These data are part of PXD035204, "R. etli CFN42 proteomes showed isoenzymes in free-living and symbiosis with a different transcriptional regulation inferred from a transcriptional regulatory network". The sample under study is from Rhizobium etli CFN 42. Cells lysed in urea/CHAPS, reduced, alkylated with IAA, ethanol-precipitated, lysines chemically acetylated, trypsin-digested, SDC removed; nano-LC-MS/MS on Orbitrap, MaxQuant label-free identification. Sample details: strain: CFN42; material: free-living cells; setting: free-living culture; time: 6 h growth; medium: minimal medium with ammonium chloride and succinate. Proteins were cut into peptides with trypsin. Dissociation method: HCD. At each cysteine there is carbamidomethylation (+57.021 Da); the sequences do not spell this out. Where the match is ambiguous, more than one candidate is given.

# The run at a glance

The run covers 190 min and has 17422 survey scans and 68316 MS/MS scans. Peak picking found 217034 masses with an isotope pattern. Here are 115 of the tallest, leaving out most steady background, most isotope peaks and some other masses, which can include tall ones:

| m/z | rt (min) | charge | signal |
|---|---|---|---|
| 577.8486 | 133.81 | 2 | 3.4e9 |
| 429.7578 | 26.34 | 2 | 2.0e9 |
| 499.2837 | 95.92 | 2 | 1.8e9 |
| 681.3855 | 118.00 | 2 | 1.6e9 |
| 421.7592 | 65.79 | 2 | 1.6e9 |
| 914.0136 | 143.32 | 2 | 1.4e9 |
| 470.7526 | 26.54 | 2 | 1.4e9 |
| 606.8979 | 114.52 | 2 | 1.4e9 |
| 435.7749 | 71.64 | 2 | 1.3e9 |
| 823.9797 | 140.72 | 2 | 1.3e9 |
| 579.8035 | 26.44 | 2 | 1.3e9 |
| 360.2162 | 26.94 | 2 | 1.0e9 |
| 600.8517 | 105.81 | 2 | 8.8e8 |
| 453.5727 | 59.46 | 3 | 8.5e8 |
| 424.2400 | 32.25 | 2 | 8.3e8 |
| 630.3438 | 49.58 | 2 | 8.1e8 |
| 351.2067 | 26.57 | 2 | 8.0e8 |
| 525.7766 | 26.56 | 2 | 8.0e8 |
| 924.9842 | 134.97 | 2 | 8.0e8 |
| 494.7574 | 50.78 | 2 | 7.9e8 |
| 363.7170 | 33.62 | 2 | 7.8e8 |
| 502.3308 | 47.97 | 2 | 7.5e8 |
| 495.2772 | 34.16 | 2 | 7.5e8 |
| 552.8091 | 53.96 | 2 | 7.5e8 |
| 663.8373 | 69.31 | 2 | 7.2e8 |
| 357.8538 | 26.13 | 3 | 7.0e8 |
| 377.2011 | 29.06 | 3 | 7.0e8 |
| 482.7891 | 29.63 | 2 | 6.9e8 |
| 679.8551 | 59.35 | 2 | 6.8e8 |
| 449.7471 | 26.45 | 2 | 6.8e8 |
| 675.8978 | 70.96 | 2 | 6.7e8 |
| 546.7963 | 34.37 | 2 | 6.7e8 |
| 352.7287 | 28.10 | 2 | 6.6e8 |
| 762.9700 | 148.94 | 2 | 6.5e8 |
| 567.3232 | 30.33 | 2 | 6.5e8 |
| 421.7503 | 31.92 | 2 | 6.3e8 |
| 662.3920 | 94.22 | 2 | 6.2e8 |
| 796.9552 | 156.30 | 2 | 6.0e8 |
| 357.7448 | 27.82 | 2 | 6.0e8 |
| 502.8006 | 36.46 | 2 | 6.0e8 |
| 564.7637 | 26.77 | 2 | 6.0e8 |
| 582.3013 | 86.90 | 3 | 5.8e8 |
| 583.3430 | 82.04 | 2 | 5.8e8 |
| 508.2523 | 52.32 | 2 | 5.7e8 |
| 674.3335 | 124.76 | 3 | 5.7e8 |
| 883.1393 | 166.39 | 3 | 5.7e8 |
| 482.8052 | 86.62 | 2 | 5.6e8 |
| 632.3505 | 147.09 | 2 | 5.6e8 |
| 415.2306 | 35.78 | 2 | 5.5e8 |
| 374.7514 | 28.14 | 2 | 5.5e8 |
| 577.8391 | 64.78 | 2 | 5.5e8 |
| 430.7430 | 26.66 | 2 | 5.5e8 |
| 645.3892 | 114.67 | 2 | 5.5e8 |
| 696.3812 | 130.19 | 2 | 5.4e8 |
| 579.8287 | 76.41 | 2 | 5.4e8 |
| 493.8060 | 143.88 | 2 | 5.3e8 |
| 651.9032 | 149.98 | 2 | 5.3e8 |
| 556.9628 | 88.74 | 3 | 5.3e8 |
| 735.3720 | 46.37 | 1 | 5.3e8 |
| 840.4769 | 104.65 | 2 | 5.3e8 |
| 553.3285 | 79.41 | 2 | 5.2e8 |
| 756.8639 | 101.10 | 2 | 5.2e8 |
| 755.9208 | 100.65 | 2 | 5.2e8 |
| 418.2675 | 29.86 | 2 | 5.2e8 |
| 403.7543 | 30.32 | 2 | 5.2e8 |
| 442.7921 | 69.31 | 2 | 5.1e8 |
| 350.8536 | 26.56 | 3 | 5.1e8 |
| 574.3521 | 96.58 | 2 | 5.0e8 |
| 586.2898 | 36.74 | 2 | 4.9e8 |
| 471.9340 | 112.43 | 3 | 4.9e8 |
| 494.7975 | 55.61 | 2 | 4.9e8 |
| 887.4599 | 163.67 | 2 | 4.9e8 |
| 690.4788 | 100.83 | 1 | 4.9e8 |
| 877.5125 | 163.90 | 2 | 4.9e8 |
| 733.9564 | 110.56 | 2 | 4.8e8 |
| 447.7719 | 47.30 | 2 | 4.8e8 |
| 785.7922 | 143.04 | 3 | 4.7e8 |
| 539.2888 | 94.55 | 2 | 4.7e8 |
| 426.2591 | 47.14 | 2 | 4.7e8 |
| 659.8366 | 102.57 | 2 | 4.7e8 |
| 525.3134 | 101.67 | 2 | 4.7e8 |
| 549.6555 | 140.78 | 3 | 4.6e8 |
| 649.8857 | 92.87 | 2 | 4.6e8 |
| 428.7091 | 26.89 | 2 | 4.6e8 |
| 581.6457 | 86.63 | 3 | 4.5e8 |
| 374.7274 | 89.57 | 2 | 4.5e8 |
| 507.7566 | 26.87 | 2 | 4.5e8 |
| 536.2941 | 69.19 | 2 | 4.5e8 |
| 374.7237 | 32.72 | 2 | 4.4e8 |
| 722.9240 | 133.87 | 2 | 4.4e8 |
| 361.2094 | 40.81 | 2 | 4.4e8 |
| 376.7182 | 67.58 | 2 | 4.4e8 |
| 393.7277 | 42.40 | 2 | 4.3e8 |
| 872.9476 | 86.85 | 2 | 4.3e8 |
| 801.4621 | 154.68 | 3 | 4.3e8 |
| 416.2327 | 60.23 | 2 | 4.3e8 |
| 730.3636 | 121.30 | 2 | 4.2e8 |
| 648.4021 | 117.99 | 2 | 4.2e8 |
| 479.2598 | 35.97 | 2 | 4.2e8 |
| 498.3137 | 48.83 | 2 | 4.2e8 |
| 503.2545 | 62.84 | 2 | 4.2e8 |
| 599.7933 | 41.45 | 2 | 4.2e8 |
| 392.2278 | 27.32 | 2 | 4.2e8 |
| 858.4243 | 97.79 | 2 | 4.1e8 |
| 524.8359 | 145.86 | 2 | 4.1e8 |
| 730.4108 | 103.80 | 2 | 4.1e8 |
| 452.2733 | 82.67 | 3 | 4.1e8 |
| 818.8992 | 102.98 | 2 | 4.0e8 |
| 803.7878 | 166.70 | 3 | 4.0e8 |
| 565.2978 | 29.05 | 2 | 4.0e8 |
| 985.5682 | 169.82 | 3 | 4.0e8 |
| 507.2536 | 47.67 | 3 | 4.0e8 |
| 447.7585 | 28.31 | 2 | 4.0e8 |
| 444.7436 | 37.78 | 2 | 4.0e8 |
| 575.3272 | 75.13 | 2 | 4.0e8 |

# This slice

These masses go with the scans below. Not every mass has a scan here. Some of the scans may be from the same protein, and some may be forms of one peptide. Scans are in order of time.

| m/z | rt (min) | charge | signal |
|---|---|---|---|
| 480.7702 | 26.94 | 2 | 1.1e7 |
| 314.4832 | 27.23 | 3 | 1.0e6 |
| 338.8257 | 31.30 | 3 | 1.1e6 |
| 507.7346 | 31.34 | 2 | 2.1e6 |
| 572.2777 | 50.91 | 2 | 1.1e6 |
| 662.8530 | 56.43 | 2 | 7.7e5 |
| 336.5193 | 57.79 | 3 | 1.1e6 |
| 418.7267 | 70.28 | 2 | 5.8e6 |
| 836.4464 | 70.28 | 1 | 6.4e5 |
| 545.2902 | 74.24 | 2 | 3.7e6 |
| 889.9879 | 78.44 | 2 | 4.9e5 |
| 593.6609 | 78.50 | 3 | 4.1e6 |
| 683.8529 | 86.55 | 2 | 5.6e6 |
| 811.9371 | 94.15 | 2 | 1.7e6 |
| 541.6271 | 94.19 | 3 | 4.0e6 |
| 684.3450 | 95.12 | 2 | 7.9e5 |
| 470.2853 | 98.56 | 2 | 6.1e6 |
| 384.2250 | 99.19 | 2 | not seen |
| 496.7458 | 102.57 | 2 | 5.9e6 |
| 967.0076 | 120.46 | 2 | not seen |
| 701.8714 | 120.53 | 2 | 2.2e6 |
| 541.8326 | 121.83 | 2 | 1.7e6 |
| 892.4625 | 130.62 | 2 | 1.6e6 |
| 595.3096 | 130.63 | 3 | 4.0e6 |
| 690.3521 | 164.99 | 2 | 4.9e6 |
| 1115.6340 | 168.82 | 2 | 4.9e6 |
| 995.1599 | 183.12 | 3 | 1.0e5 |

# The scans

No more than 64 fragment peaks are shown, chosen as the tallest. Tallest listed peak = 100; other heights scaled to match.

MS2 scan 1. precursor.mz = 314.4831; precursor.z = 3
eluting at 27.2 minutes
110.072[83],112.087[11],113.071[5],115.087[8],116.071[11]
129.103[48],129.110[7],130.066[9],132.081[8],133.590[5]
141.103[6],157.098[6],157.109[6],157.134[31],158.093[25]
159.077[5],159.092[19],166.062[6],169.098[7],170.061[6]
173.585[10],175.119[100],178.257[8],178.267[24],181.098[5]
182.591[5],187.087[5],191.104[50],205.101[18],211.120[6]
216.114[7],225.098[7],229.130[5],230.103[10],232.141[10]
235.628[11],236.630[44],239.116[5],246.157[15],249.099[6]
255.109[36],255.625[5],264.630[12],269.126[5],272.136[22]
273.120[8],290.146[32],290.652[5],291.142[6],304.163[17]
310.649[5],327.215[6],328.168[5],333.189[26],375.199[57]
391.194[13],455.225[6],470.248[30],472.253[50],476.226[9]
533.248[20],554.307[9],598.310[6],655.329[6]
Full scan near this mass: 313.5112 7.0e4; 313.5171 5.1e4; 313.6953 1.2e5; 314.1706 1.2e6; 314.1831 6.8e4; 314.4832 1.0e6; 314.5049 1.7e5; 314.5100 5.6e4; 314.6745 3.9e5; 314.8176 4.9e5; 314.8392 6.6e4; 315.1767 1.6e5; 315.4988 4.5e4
Peak assignments: 110.072 immonium H, 112.087 immonium R-NH3, 157.109 y1-H2O, 158.093 y1-NH3, 159.092 immonium W, 175.119 y1, 205.101 b3 2+, 225.098 b4-NH3 2+, 230.103 y3-NH3 2+, 255.109 b2-NH3, 272.136 b2, 273.120 y2-NH3, 290.146 y2, 476.226 y3, 533.248 y4
Possible peptides:
- DRHGWDR [80%]
- other [20%]
Probable co-eluting peptide: ALTGQHTGR, 3+, precursor 314.17. Ions: 232.141 y2, 333.189 y3, 470.248 y4, 598.310 y5, 655.329 y6

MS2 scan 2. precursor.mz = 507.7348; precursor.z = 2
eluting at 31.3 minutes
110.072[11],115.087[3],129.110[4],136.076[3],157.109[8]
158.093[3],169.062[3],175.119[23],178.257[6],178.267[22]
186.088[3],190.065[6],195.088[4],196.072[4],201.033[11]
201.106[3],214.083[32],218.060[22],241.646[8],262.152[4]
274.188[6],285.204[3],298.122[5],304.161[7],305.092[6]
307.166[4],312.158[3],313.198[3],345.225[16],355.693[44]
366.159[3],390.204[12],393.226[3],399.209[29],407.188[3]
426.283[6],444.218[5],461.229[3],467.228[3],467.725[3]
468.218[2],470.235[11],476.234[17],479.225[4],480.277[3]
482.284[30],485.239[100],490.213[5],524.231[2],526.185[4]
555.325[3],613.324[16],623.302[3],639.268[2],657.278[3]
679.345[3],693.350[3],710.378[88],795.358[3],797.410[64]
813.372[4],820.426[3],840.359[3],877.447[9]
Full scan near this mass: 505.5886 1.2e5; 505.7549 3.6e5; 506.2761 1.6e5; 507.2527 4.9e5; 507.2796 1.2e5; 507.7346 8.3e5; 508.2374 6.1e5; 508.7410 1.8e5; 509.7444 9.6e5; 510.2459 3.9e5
Peak assignments: 110.072 immonium H, 157.109 y1-H2O, 158.093 y1-NH3, 175.119 y1, 190.065 a2, 218.060 b2, 241.646 y4 2+, 274.188 y2, 305.092 b3, 307.166 y5 2+, 345.225 y3, 355.693 y6 2+, 366.159 int(PMH), 390.204 y7-H2O 2+, 399.209 y7 2+, 479.225 y8 2+, 482.284 y4, 613.324 y5, 693.350 y6-NH3, 710.378 y6, 797.410 y7, 840.359 b8
Possible peptides:
- GCSPMHAVR [99%]

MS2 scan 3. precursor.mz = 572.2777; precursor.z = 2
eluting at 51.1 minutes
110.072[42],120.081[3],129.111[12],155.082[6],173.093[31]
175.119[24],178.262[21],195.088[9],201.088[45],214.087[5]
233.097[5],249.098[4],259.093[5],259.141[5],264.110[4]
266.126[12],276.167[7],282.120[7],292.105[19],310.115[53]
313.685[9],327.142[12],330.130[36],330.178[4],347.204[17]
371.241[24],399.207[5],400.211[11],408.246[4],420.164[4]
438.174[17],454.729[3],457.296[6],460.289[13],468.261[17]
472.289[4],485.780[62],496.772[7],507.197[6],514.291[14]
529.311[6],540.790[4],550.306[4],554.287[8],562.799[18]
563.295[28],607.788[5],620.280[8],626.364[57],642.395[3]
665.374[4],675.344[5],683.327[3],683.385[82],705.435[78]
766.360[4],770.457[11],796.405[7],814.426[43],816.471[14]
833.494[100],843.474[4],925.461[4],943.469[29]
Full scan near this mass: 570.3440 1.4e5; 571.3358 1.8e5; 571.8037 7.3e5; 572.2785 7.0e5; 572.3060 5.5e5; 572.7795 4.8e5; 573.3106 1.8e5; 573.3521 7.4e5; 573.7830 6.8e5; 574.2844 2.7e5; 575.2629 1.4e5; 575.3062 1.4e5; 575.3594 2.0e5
Peak assignments: 173.093 a2, 175.119 y1, 201.088 b2, 313.685 y6 2+, 330.130 b3, 371.241 y3, 399.207 y8-NH3 2+, 472.289 y4, 529.311 y5, 626.364 y6, 665.374 y7-H2O, 683.385 y7, 814.426 y8, 925.461 y9-H2O, 943.469 y9
Possible peptides:
- AEEMGPGTPVR [99%]

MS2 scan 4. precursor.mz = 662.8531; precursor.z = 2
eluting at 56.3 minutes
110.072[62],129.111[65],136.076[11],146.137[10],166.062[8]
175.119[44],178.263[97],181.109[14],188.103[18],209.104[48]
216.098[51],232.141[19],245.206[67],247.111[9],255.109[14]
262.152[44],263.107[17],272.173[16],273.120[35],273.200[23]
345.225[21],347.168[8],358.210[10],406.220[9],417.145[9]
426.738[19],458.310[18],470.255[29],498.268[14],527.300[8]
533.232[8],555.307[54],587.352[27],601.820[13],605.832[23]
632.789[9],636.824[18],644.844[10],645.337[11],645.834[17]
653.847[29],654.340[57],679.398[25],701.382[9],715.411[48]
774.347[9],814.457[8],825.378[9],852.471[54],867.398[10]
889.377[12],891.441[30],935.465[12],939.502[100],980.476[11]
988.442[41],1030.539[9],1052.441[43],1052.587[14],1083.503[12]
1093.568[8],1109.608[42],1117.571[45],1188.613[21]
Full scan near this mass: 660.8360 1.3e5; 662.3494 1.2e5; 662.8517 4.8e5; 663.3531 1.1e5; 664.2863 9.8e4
Peak assignments: 110.072 immonium H, 175.119 y1, 188.103 a2, 216.098 b2, 232.141 y2, 255.109 b3-H2O, 273.120 b3, 345.225 y3, 358.210 y6 2+, 426.738 y7 2+, 458.310 y4, 470.255 y8 2+, 555.307 y10 2+, 587.352 y5, 605.832 y11 2+, 653.847 p-H2O 2+, 654.340 p-NH3 2+, 715.411 y6, 852.471 y7, 867.398 b8, 939.502 y8, 980.476 b9, 1052.587 y9, 1093.568 b10, 1109.608 y10
Possible peptides:
- NTGLSHQEILGR [99%]

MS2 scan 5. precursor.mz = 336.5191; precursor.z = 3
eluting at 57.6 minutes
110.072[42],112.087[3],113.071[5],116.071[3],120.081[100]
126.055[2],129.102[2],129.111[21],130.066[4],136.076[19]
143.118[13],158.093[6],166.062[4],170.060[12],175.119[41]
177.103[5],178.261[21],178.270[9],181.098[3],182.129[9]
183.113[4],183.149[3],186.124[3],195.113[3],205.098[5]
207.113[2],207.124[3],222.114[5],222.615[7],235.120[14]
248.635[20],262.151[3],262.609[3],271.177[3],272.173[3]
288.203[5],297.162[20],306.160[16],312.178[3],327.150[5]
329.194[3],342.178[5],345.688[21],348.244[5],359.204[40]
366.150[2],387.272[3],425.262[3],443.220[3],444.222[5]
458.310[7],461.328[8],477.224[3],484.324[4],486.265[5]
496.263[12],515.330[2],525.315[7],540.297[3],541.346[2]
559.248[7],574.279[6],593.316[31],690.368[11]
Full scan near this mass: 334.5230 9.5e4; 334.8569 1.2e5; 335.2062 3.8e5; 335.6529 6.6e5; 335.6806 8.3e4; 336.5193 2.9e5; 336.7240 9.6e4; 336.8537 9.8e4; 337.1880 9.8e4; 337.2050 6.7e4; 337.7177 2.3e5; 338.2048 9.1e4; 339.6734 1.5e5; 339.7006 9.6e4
Peak assignments: 110.072 immonium H, 112.087 immonium R-NH3, 120.081 immonium F, 158.093 y1-NH3, 175.119 y1, 177.103 a2, 195.113 int(PP), 205.098 b2, 207.124 int(PH-CO), 235.120 int(PH), 248.635 y4 2+, 262.151 y2, 297.162 y5 2+, 342.178 y3-NH3, 345.688 y6 2+, 359.204 y3, 496.263 y4, 593.316 y5, 690.368 y6
Possible peptides:
- FGLPPHPSR [99%]

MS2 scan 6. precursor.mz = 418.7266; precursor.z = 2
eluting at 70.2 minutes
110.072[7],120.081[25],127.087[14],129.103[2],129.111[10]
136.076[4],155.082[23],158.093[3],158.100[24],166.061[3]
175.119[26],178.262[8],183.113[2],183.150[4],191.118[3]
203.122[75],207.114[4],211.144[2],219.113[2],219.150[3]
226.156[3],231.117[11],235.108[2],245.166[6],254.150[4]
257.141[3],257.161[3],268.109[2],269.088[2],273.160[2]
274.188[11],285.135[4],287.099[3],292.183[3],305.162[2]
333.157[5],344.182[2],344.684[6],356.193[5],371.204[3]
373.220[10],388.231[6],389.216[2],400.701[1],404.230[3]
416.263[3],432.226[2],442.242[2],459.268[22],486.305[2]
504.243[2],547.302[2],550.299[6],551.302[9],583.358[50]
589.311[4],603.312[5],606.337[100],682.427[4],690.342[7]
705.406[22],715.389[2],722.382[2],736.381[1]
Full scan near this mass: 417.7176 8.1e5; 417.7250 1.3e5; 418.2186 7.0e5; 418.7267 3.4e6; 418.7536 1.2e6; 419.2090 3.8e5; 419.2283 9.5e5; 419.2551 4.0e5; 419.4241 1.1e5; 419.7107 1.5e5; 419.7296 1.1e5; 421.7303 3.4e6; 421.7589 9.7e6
Peak assignments: 120.081 immonium F, 158.093 y1-NH3, 175.119 y1, 191.118 int(FA-CO), 203.122 a2, 219.113 int(FA), 231.117 b2, 257.161 y2-NH3, 274.188 y2, 333.157 int(FAN), 371.204 y3-NH3, 388.231 y3, 432.226 int(VFAN), 442.242 y4-NH3, 459.268 y4, 589.311 y5-NH3, 606.337 y5, 705.406 y6
Possible peptides:
- MVFANVR [98%]

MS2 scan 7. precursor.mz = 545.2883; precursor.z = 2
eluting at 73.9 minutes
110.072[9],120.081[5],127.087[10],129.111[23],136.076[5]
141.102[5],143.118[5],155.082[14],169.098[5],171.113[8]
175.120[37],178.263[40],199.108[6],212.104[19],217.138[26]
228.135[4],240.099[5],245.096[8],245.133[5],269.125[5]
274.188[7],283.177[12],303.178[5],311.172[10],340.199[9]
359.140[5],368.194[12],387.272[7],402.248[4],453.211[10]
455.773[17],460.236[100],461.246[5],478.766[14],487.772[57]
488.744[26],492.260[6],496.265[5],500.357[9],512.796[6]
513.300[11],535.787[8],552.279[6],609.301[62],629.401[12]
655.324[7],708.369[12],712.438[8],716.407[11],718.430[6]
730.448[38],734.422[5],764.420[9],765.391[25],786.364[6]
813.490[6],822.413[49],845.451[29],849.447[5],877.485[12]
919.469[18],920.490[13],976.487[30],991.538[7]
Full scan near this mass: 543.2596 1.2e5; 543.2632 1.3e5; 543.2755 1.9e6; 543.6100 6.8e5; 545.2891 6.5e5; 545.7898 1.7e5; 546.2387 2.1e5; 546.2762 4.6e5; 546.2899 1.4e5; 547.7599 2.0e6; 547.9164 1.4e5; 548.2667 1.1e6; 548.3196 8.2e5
Peak assignments: 127.087 int(GP-CO), 136.076 immonium Y, 143.118 a2, 155.082 int(GP), 171.113 b2, 175.120 y1, 212.104 int(GPG), 269.125 int(GPGG), 311.172 int(PGGV), 368.194 int(PGGVG), 453.211 y3, 460.236 y9 2+, 488.744 y10 2+, 552.279 y4, 609.301 y5, 708.369 y6, 765.391 y7, 822.413 y8, 919.469 y9, 976.487 y10
Possible peptides:
- IGPGGVGVYDR [99%]

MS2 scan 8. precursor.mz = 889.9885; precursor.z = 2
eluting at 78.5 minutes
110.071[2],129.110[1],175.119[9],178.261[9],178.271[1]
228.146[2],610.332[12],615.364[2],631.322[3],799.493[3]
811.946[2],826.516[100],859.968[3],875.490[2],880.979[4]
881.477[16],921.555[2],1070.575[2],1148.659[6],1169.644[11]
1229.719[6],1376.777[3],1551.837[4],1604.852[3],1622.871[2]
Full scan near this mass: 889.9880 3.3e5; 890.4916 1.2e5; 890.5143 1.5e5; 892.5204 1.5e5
Peak assignments: 110.071 immonium H, 175.119 y1, 228.146 b2, 610.332 b6, 811.946 y15 2+, 880.979 p-H2O 2+, 881.477 p-NH3 2+, 921.555 b9, 1070.575 y9, 1169.644 y10, 1551.837 y14, 1604.852 b15, 1622.871 y15
Possible peptides:
- RAPAVDVVIGPQTYHR [90%]

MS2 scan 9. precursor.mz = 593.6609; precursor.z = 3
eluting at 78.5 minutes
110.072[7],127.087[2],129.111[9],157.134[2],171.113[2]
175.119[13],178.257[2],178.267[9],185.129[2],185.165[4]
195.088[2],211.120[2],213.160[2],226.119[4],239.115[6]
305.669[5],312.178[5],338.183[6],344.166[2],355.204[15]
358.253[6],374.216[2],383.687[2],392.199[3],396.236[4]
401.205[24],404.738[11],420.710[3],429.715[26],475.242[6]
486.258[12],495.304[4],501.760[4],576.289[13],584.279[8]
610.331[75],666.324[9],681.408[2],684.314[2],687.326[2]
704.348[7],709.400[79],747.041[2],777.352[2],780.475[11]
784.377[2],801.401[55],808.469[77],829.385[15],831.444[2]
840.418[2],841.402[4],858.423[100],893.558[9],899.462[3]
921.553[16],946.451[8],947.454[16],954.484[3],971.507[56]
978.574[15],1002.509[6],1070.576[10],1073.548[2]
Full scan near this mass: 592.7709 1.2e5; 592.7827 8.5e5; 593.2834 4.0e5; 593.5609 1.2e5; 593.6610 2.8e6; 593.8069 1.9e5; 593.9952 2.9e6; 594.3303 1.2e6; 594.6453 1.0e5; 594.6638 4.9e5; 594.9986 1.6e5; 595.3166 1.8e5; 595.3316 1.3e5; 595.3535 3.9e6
Same neutral mass as scan 8, in a different charge state and at about the same time. Recurring here: scan 8's b6, b9, y1 and y9.
Peak assignments: 110.072 immonium H, 171.113 int(AV), 175.119 y1, 185.165 int(VI-CO), 211.120 b2-NH3, 213.160 int(VI), 226.119 int(PQ), 305.669 b6 2+, 312.178 y2, 344.166 y5-NH3 2+, 355.204 b7 2+, 392.199 y6-H2O 2+, 396.236 b4, 401.205 y6 2+, 404.738 b8 2+, 420.710 y7-H2O 2+, 429.715 y7 2+, 475.242 y3, 486.258 y8 2+, 495.304 b5, 576.289 y4, 610.331 b6, 681.408 a7, 687.326 y5-NH3, 704.348 y5, 709.400 b7, 780.475 a8, 784.377 y6-NH3, 801.401 y6, 808.469 b8, 840.418 y7-H2O, 841.402 y7-NH3, 858.423 y7, 893.558 a9, 921.553 b9, 954.484 y8-NH3, 971.507 y8, 978.574 b10, 1070.576 y9
Possible peptides:
- RAPAVDVVIGPQTYHR [99%]

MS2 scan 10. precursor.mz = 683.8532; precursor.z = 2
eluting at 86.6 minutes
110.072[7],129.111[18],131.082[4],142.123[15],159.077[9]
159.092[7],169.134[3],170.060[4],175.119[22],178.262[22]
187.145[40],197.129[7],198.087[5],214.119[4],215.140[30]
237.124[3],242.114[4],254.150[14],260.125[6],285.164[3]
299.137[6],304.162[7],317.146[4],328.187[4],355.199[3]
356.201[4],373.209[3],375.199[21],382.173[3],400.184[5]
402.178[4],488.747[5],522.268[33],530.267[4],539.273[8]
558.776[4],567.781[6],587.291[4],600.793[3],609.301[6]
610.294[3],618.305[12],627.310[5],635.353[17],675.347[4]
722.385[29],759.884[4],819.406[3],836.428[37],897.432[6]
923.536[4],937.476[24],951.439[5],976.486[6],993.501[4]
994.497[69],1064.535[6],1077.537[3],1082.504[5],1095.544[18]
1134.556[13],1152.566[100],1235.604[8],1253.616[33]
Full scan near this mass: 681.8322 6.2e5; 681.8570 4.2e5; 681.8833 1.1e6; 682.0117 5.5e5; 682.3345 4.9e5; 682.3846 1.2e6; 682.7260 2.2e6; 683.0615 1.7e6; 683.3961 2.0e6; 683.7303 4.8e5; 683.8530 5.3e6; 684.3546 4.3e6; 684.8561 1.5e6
Peak assignments: 131.082 int(TG-CO), 159.077 int(TG), 175.119 y1, 187.145 a2, 197.129 b2-H2O, 215.140 b2, 242.114 int(TGT-H2O), 254.150 b3-H2O, 260.125 int(TGT), 304.162 y2, 317.146 int(TGTG), 355.199 b4-H2O, 373.209 b4, 375.199 y3, 488.747 y9-H2O 2+, 522.268 y4, 539.273 y10-H2O 2+, 567.781 y11-H2O 2+, 618.305 y12-H2O 2+, 627.310 y12 2+, 635.353 y5, 722.385 y6, 819.406 y7-NH3, 836.428 y7, 937.476 y8, 976.486 y9-H2O, 994.497 y9, 1077.537 y10-H2O, 1095.544 y10, 1134.556 y11-H2O, 1152.566 y11, 1235.604 y12-H2O, 1253.616 y12
Possible peptides:
- ITGTGTNSLFAER [99%]

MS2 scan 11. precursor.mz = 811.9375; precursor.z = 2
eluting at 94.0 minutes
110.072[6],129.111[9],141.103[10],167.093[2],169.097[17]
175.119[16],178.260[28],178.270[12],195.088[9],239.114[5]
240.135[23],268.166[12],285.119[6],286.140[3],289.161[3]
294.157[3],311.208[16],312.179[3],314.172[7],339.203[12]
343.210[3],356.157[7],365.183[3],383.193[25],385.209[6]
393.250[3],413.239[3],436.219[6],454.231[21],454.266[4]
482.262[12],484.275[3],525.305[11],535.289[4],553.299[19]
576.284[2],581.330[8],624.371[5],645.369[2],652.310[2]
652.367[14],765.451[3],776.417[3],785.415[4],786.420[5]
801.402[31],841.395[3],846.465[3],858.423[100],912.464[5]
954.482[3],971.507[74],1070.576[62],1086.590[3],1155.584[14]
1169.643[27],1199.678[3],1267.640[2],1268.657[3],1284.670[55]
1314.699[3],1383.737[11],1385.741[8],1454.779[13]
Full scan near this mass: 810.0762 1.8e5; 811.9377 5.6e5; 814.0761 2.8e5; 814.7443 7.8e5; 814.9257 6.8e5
Against scan 9, the neutral mass is about 156.10 Da lighter. Recurring here: scan 9's y1, y2, y4, y6, y7, y8 and y9. Moved by the same mass: scan 9's b4 to 240.135 (b3 here), b5 to 339.203 (b4 here), b6 to 454.231 (b5 here), b7 to 553.299 (b6 here), b8 to 652.367 (b7 here).
Peak assignments: 110.072 immonium H, 141.103 a2, 169.097 b2, 175.119 y1, 240.135 b3, 268.166 int(PAV), 286.140 int(AVD), 311.208 a4, 312.179 y2, 314.172 int(VDV), 339.203 b4, 383.193 int(PAVD), 385.209 int(AVDV), 413.239 int(VDVV), 436.219 b5-H2O, 454.231 b5, 482.262 int(PAVDV), 525.305 a6, 535.289 b6-H2O, 553.299 b6, 576.284 y4, 581.330 int(PAVDVV), 624.371 a7, 652.367 b7, 765.451 b8, 776.417 y14 2+, 801.402 y6, 841.395 y7-NH3, 858.423 y7, 954.482 y8-NH3, 971.507 y8, 1070.576 y9, 1169.643 y10, 1267.640 y11-NH3, 1284.670 y11, 1383.737 y12, 1454.779 y13
Possible peptides:
- APAVDVVIGPQTYHR [99%]

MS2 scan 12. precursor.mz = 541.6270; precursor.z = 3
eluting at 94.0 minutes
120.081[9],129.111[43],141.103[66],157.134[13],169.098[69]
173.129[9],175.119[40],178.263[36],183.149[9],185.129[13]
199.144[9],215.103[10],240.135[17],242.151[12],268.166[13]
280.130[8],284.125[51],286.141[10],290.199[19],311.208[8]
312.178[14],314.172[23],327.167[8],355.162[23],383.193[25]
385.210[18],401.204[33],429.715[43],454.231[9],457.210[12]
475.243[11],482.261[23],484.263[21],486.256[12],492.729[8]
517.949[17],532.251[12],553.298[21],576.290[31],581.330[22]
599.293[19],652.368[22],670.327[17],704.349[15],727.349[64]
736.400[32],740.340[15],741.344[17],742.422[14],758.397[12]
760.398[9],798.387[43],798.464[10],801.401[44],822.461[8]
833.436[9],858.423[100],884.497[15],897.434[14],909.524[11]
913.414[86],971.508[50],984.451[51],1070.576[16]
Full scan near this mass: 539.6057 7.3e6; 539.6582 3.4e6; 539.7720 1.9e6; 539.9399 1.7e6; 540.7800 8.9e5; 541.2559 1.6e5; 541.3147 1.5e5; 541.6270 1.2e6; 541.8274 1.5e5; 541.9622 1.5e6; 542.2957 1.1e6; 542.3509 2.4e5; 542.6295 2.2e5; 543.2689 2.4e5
Same neutral mass as scan 11, in a different charge state and at about the same time. Recurring here: that scan's b7, y1, y2, y4, y6, y7, y8 and y9.
Peak assignments: 141.103 a2, 169.098 b2, 175.119 y1, 199.144 int(VV), 215.103 int(VD), 240.135 b3, 268.166 int(PAV), 286.141 int(AVD), 312.178 y2, 314.172 int(VDV), 327.167 int(PQT), 383.193 int(PAVD), 385.210 int(AVDV), 401.204 y6 2+, 429.715 y7 2+, 454.231 b5, 475.243 y3, 482.261 int(PAVDV), 486.256 y8 2+, 517.949 y14 3+, 553.298 b6, 576.290 y4, 581.330 int(PAVDVV), 652.368 b7, 704.349 y5, 801.401 y6, 858.423 y7, 971.508 y8, 1070.576 y9
Possible peptides:
- APAVDVVIGPQTYHR [99%]

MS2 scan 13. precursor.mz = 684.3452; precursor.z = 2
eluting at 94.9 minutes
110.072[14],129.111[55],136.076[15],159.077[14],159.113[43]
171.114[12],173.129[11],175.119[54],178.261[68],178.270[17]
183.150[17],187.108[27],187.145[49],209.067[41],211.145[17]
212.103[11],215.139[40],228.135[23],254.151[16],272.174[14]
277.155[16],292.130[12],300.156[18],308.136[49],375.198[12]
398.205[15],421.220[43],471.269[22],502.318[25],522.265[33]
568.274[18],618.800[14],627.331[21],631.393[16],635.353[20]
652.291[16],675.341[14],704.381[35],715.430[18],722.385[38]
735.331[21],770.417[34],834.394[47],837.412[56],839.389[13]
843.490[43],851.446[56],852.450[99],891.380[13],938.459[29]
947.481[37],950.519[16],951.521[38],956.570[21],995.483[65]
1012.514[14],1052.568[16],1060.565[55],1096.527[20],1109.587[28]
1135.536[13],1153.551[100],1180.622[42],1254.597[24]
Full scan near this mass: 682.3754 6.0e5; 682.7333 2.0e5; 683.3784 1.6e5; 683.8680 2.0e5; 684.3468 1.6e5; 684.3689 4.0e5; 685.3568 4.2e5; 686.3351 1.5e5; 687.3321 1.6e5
Against scan 10, the neutral mass is about 0.98 Da heavier. Recurring here: that scan's b2, y1, y3, y4, y5 and y6. Shifted by that mass: scan 10's y7 to 837.412, y8 to 938.459, y9 to 995.483, y10 to 1096.527, y11 to 1153.551.
Peak assignments: 175.119 y1, 187.145 a2, 215.139 b2, 254.151 b3-H2O, 375.198 y3, 522.265 y4, 568.274 y11-H2O 2+, 618.800 y12-H2O 2+, 635.353 y5, 675.341 p-H2O 2+, 722.385 y6, 837.412 y7, 938.459 y8, 995.483 y9, 1096.527 y10, 1135.536 y11-H2O, 1153.551 y11, 1254.597 y12
Possible peptides:
- ITGTGTN(deam)SLFAER [99%]

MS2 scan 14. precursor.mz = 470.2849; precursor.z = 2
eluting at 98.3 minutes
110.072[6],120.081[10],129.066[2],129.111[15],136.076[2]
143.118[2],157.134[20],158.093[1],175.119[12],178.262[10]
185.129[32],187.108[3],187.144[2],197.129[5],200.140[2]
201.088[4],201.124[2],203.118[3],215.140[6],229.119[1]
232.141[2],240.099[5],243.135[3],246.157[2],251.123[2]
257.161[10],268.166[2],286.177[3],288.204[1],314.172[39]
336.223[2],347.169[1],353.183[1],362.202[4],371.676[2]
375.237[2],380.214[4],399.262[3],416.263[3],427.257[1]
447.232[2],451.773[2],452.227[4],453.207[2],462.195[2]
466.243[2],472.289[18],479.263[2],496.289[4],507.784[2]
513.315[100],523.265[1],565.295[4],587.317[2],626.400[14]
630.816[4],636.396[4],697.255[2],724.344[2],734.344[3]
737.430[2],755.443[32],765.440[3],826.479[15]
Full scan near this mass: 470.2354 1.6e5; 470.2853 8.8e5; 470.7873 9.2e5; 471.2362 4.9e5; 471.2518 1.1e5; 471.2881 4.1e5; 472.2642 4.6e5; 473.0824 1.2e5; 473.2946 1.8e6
Peak assignments: 157.134 a2, 158.093 y1-NH3, 175.119 y1, 185.129 b2, 201.088 int(AE), 215.140 int(EI-CO), 243.135 int(EI), 246.157 y2, 257.161 y5 2+, 268.166 int(IPG), 286.177 a3, 314.172 b3, 399.262 a4, 416.263 y4, 427.257 b4, 496.289 y5-NH3, 513.315 y5, 626.400 y6, 737.430 y7-H2O, 755.443 y7, 826.479 y8
Possible peptides:
- LAEIPGLAR [99%]

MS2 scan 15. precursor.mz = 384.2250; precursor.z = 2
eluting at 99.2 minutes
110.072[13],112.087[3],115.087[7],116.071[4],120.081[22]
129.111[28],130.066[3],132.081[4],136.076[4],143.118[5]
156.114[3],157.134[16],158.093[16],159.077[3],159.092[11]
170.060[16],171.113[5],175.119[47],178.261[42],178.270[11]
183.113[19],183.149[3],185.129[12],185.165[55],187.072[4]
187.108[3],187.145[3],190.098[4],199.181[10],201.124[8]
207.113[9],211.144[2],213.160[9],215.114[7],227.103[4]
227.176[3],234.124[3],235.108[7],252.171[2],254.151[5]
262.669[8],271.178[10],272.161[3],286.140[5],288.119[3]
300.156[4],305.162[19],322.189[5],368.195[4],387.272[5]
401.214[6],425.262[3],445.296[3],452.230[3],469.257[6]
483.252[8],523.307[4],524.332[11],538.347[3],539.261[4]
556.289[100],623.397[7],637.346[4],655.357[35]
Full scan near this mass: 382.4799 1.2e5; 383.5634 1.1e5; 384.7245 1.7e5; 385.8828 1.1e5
Peak assignments: no assignments
Possible peptides: not identified

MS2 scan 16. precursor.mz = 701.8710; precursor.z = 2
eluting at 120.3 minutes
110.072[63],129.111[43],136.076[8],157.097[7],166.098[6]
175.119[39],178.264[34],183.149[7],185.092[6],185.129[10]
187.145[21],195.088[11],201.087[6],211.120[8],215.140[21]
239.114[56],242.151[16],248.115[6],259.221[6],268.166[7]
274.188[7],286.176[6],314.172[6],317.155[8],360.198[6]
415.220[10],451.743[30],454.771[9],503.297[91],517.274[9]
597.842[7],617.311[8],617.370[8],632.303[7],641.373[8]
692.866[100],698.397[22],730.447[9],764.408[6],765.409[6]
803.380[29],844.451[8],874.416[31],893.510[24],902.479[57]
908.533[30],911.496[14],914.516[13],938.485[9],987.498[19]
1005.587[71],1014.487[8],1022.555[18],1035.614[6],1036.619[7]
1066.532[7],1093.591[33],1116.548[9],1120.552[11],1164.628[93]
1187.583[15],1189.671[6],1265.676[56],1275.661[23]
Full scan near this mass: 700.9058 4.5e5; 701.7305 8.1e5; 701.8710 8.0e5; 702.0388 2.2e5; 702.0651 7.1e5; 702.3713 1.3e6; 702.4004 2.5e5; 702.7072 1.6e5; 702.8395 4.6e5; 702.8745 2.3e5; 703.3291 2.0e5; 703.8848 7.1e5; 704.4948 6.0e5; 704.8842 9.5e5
Peak assignments: 110.072 immonium H, 136.076 immonium Y, 175.119 y1, 211.120 a2, 239.114 b2, 692.866 p-H2O 2+, 730.447 y6, 893.510 y7, 1022.555 y8, 1093.591 y9, 1164.628 y10, 1265.676 y11
Possible peptides:
- HTAAEYLSLIER [99%]

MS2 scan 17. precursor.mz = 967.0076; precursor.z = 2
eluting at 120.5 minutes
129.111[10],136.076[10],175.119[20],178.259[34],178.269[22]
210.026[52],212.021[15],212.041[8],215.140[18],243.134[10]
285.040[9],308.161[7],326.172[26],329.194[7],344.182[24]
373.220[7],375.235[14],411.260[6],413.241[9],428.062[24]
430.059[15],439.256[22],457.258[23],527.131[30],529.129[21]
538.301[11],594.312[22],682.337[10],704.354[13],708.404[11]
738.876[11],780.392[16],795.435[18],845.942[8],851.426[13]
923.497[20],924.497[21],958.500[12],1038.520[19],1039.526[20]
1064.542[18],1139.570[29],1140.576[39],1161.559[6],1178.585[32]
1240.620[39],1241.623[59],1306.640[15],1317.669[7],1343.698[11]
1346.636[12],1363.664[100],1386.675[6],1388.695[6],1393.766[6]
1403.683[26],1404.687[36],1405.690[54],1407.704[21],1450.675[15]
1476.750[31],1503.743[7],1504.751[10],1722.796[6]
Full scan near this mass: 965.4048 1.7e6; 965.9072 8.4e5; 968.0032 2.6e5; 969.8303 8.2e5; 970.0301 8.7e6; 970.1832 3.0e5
Peak assignments: 175.119 y1, 215.140 a2, 243.134 b2, 326.172 b3-H2O, 329.194 y3, 344.182 b3, 439.256 b4-H2O, 594.312 y6, 682.337 y13 2+, 780.392 y7, 845.942 y16 2+, 851.426 y8, 958.500 p-NH3 2+, 1064.542 y10, 1161.559 y11-NH3, 1178.585 y11, 1306.640 y12, 1346.636 y13-NH3, 1363.664 y13, 1476.750 b13
Possible peptides:
- EITLLGQNVNAWHGAGPR [99%]

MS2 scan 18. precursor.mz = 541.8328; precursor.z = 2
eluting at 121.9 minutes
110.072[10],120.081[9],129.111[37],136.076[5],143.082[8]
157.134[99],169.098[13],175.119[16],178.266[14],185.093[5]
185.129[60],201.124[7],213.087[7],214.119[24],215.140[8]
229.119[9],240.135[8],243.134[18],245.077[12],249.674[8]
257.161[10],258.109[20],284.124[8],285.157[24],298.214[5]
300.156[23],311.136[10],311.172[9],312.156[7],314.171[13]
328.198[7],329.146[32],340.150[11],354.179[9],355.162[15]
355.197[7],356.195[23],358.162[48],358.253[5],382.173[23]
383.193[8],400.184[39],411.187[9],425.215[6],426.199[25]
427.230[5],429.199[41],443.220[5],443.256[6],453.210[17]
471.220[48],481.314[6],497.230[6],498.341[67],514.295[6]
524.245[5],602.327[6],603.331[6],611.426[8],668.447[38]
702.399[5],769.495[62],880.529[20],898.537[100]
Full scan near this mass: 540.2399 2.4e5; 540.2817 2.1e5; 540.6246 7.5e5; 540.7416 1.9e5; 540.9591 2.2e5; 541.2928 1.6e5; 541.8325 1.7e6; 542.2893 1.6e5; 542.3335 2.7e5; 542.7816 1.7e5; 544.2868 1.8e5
Peak assignments: 157.134 a2, 175.119 y1, 185.129 b2, 314.171 b3, 481.314 y4-NH3, 498.341 y4, 611.426 y5, 668.447 y6, 769.495 y7, 880.529 y8-H2O, 898.537 y8
Possible peptides:
- AIETGLPLIR [99%]

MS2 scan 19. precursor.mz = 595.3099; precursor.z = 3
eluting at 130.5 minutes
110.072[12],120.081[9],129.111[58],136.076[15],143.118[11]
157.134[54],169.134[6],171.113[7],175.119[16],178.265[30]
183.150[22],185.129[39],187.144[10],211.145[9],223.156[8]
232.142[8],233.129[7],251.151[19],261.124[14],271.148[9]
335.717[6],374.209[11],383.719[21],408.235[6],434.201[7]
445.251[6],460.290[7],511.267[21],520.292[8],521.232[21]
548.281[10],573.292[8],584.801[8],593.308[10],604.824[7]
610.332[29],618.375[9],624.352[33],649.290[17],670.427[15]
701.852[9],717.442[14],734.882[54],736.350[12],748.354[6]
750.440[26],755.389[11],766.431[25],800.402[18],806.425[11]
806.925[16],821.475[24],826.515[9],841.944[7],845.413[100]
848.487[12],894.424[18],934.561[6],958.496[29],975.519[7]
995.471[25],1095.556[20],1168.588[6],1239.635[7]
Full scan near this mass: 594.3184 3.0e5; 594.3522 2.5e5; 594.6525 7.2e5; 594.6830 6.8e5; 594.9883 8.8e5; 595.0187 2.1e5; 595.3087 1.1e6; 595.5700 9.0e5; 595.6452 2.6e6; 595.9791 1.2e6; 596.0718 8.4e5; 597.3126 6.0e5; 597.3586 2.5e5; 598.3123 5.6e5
Peak assignments: 110.072 immonium H, 136.076 immonium Y, 157.134 a2, 175.119 y1, 185.129 b2, 374.209 int(PYL), 434.201 y4, 511.267 int(PYLH), 521.232 y5, 548.281 y10 2+, 604.824 y11 2+, 624.352 int(PYLHL), 649.290 y6, 734.882 y13 2+, 748.354 y7, 800.402 y14 2+, 845.413 y8, 958.496 y9, 1095.556 y10
Possible peptides:
- ALMPYLHLPVQSGSDR [99%]

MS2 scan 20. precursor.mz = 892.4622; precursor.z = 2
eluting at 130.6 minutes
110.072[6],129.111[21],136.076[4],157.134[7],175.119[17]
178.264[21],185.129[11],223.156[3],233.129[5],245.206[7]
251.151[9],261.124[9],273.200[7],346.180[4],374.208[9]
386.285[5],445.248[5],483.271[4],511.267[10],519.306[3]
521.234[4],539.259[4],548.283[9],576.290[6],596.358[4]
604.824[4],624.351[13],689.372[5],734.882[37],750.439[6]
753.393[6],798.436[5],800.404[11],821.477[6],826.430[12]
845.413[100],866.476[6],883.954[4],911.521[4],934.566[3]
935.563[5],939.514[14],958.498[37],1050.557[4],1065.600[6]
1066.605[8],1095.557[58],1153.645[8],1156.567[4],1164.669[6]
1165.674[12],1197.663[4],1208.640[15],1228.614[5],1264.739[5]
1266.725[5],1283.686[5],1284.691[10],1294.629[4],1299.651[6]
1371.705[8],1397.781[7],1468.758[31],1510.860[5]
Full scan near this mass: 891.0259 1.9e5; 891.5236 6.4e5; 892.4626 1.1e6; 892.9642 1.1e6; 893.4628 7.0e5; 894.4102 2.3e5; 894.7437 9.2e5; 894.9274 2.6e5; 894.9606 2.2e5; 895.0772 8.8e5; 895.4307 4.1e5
Same neutral mass as scan 19, in a different charge state and at about the same time. Shared peaks include that scan's y5, y8, y9, y10, y10 2+, y11 2+, y13 2+ and y14 2+.
Peak assignments: 110.072 immonium H, 136.076 immonium Y, 157.134 a2, 175.119 y1, 185.129 b2, 223.156 int(LH-CO), 233.129 int(PY-CO), 251.151 int(LH), 261.124 int(PY), 374.208 int(PYL), 511.267 int(PYLH), 521.234 y5, 548.283 y10 2+, 576.290 b5, 604.824 y11 2+, 624.351 int(PYLHL), 689.372 b6, 734.882 y13 2+, 798.436 a7, 800.404 y14 2+, 826.430 b7, 845.413 y8, 883.954 p-NH3 2+, 911.521 a8, 939.514 b8, 958.498 y9, 1095.557 y10, 1208.640 y11, 1371.705 y12, 1468.758 y13
Possible peptides:
- ALMPYLHLPVQSGSDR [99%]

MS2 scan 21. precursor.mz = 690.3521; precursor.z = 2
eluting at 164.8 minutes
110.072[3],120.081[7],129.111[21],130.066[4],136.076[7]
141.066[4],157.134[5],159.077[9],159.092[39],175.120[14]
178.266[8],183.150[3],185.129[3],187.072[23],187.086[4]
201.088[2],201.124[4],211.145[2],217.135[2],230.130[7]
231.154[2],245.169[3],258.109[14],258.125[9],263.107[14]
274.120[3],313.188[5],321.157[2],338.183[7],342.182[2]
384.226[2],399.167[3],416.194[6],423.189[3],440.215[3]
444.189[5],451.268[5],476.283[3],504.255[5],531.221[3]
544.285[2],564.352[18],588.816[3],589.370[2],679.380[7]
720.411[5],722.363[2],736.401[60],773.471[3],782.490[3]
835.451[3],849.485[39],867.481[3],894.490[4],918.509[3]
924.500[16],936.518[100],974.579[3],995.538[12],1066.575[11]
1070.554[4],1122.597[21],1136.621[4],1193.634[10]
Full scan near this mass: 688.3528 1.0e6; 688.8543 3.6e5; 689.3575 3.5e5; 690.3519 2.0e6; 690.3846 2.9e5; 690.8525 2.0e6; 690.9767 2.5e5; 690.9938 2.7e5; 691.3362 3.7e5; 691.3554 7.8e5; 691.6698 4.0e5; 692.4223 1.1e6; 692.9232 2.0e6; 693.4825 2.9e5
Peak assignments: 136.076 immonium Y, 159.077 a2, 159.092 immonium W, 175.120 y1, 187.072 b2, 201.088 int(EA), 201.124 int(SL), 230.130 int(AW-CO), 258.109 b3, 258.125 int(AW), 274.120 int(WS), 321.157 y2-NH3, 338.183 y2, 416.194 a4, 444.189 b4, 451.268 y3, 531.221 b5, 564.352 y4, 679.380 y5, 736.401 y6, 849.485 y7, 918.509 y8-H2O, 936.518 y8, 1122.597 y9, 1193.634 y10
Possible peptides:
- GEAWSLGDLLYR [99%]

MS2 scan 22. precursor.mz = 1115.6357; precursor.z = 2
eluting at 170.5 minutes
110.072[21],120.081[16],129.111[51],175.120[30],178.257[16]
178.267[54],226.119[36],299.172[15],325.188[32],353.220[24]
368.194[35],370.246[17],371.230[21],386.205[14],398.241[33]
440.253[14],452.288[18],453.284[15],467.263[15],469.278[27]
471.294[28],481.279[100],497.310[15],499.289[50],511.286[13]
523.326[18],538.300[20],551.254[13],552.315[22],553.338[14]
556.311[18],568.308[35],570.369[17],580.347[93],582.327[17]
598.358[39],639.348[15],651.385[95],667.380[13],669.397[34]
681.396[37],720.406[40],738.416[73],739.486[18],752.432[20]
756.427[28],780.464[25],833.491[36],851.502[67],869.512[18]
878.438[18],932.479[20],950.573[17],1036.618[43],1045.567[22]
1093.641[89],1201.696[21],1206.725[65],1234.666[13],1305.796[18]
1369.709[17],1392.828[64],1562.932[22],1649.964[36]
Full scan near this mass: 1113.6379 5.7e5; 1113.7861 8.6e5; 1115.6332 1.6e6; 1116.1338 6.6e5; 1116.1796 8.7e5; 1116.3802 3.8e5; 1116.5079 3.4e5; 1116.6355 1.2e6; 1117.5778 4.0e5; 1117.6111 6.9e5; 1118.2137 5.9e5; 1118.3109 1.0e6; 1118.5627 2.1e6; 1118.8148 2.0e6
Peak assignments: 175.120 y1, 226.119 int(GPA), 325.188 int(PQV), 353.220 int(APLA), 368.194 int(AAPQ), 370.246 y3-NH3, 582.327 int(PQVSGI), 739.486 y7, 851.502 y8-NH3, 1036.618 y10, 1093.641 y11, 1206.725 y12, 1305.796 y13, 1392.828 y14, 1562.932 y16, 1649.964 y17
Possible peptides:
- NAAPQVSGISVLGPAEAPLALVR [90%]

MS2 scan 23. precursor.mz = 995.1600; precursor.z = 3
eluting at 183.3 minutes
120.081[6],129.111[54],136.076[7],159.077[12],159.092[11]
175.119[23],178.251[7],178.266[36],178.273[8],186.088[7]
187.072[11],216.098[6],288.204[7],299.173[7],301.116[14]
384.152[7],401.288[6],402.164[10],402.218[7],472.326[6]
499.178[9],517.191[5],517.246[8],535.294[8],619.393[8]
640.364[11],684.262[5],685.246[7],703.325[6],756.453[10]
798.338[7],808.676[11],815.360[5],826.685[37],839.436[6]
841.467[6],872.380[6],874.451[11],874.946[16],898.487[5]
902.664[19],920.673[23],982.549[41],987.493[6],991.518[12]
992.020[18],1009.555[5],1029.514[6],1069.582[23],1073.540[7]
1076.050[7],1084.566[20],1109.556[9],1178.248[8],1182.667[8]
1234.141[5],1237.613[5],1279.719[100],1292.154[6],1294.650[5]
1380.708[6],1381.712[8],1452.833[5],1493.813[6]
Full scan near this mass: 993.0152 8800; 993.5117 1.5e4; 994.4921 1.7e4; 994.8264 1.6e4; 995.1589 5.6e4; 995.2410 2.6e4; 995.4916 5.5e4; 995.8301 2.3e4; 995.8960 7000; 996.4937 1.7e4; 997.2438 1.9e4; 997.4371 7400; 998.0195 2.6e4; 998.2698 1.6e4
Peak assignments: no assignments
Possible peptides: unassigned

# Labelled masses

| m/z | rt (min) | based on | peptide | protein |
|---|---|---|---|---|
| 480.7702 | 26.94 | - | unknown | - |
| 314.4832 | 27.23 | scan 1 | DRHGWDR (uncertain) | Hypothetical conserved protein (Q2K632), if the peptide is right |
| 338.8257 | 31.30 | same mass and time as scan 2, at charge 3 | GCSPMHAVR | Hypothetical conserved protein (Q2K632) |
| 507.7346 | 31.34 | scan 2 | GCSPMHAVR | Hypothetical conserved protein (Q2K632) |
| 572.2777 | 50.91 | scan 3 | AEEMGPGTPVR | lnt |
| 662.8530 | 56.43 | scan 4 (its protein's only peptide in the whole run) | NTGLSHQEILGR | Hypothetical conserved protein (Q2KB90) (rests on one peptide) |
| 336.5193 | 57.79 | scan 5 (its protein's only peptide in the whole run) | FGLPPHPSR | Hydrolase protein (Q2KAD0) (rests on one peptide) |
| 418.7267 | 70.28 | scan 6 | MVFANVR | Hypothetical conserved protein (Q2K632) |
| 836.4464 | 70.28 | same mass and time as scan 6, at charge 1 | MVFANVR | Hypothetical conserved protein (Q2K632) |
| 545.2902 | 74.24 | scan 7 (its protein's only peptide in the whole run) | IGPGGVGVYDR | Hypothetical conserved protein (Q2KB91) (rests on one peptide) |
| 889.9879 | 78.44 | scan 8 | RAPAVDVVIGPQTYHR | miaB |
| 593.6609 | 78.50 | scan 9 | RAPAVDVVIGPQTYHR | miaB |
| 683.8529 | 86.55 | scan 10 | ITGTGTNSLFAER | miaB |
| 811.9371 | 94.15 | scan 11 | APAVDVVIGPQTYHR | miaB |
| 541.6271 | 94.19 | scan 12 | APAVDVVIGPQTYHR | miaB |
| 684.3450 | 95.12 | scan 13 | ITGTGTN(deam)SLFAER | miaB |
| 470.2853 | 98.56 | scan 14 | LAEIPGLAR | miaB |
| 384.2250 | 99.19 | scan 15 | unknown | - |
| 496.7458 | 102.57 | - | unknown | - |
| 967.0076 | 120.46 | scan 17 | EITLLGQNVNAWHGAGPR | miaB |
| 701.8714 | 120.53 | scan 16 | HTAAEYLSLIER | miaB |
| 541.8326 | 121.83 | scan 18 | AIETGLPLIR | lnt |
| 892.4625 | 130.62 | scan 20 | ALMPYLHLPVQSGSDR | miaB |
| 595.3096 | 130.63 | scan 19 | ALMPYLHLPVQSGSDR | miaB |
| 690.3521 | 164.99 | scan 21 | GEAWSLGDLLYR | miaB |
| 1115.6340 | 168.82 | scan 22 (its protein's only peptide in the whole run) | NAAPQVSGISVLGPAEAPLALVR | priA (rests on one peptide) |
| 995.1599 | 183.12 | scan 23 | unknown | - |

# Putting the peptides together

- Scans 2 and 6: 2 peptides of Hypothetical conserved protein (RHE_CH02937, Q2K632). These scans cover residues 47-55 and 88-94 of its 101 residues. Scan 1 may belong here too.
- Scans 3 and 18: 2 peptides of Apolipoprotein N-acyltransferase (lnt, Q2KD92). These scans cover residues 325-335 and 453-462 of its 530 residues.
- Scans 8, 9, 10, 11, 12, 13, 14, 16, 17, 19, 20 and 21: 8 peptides of tRNA-2-methylthio-N(6)-dimethylallyladenosine synthase (miaB, Q2KD88). These scans cover residues 117-132, 221-259, 283-298, 307-318 and 452-464 of its 469 residues.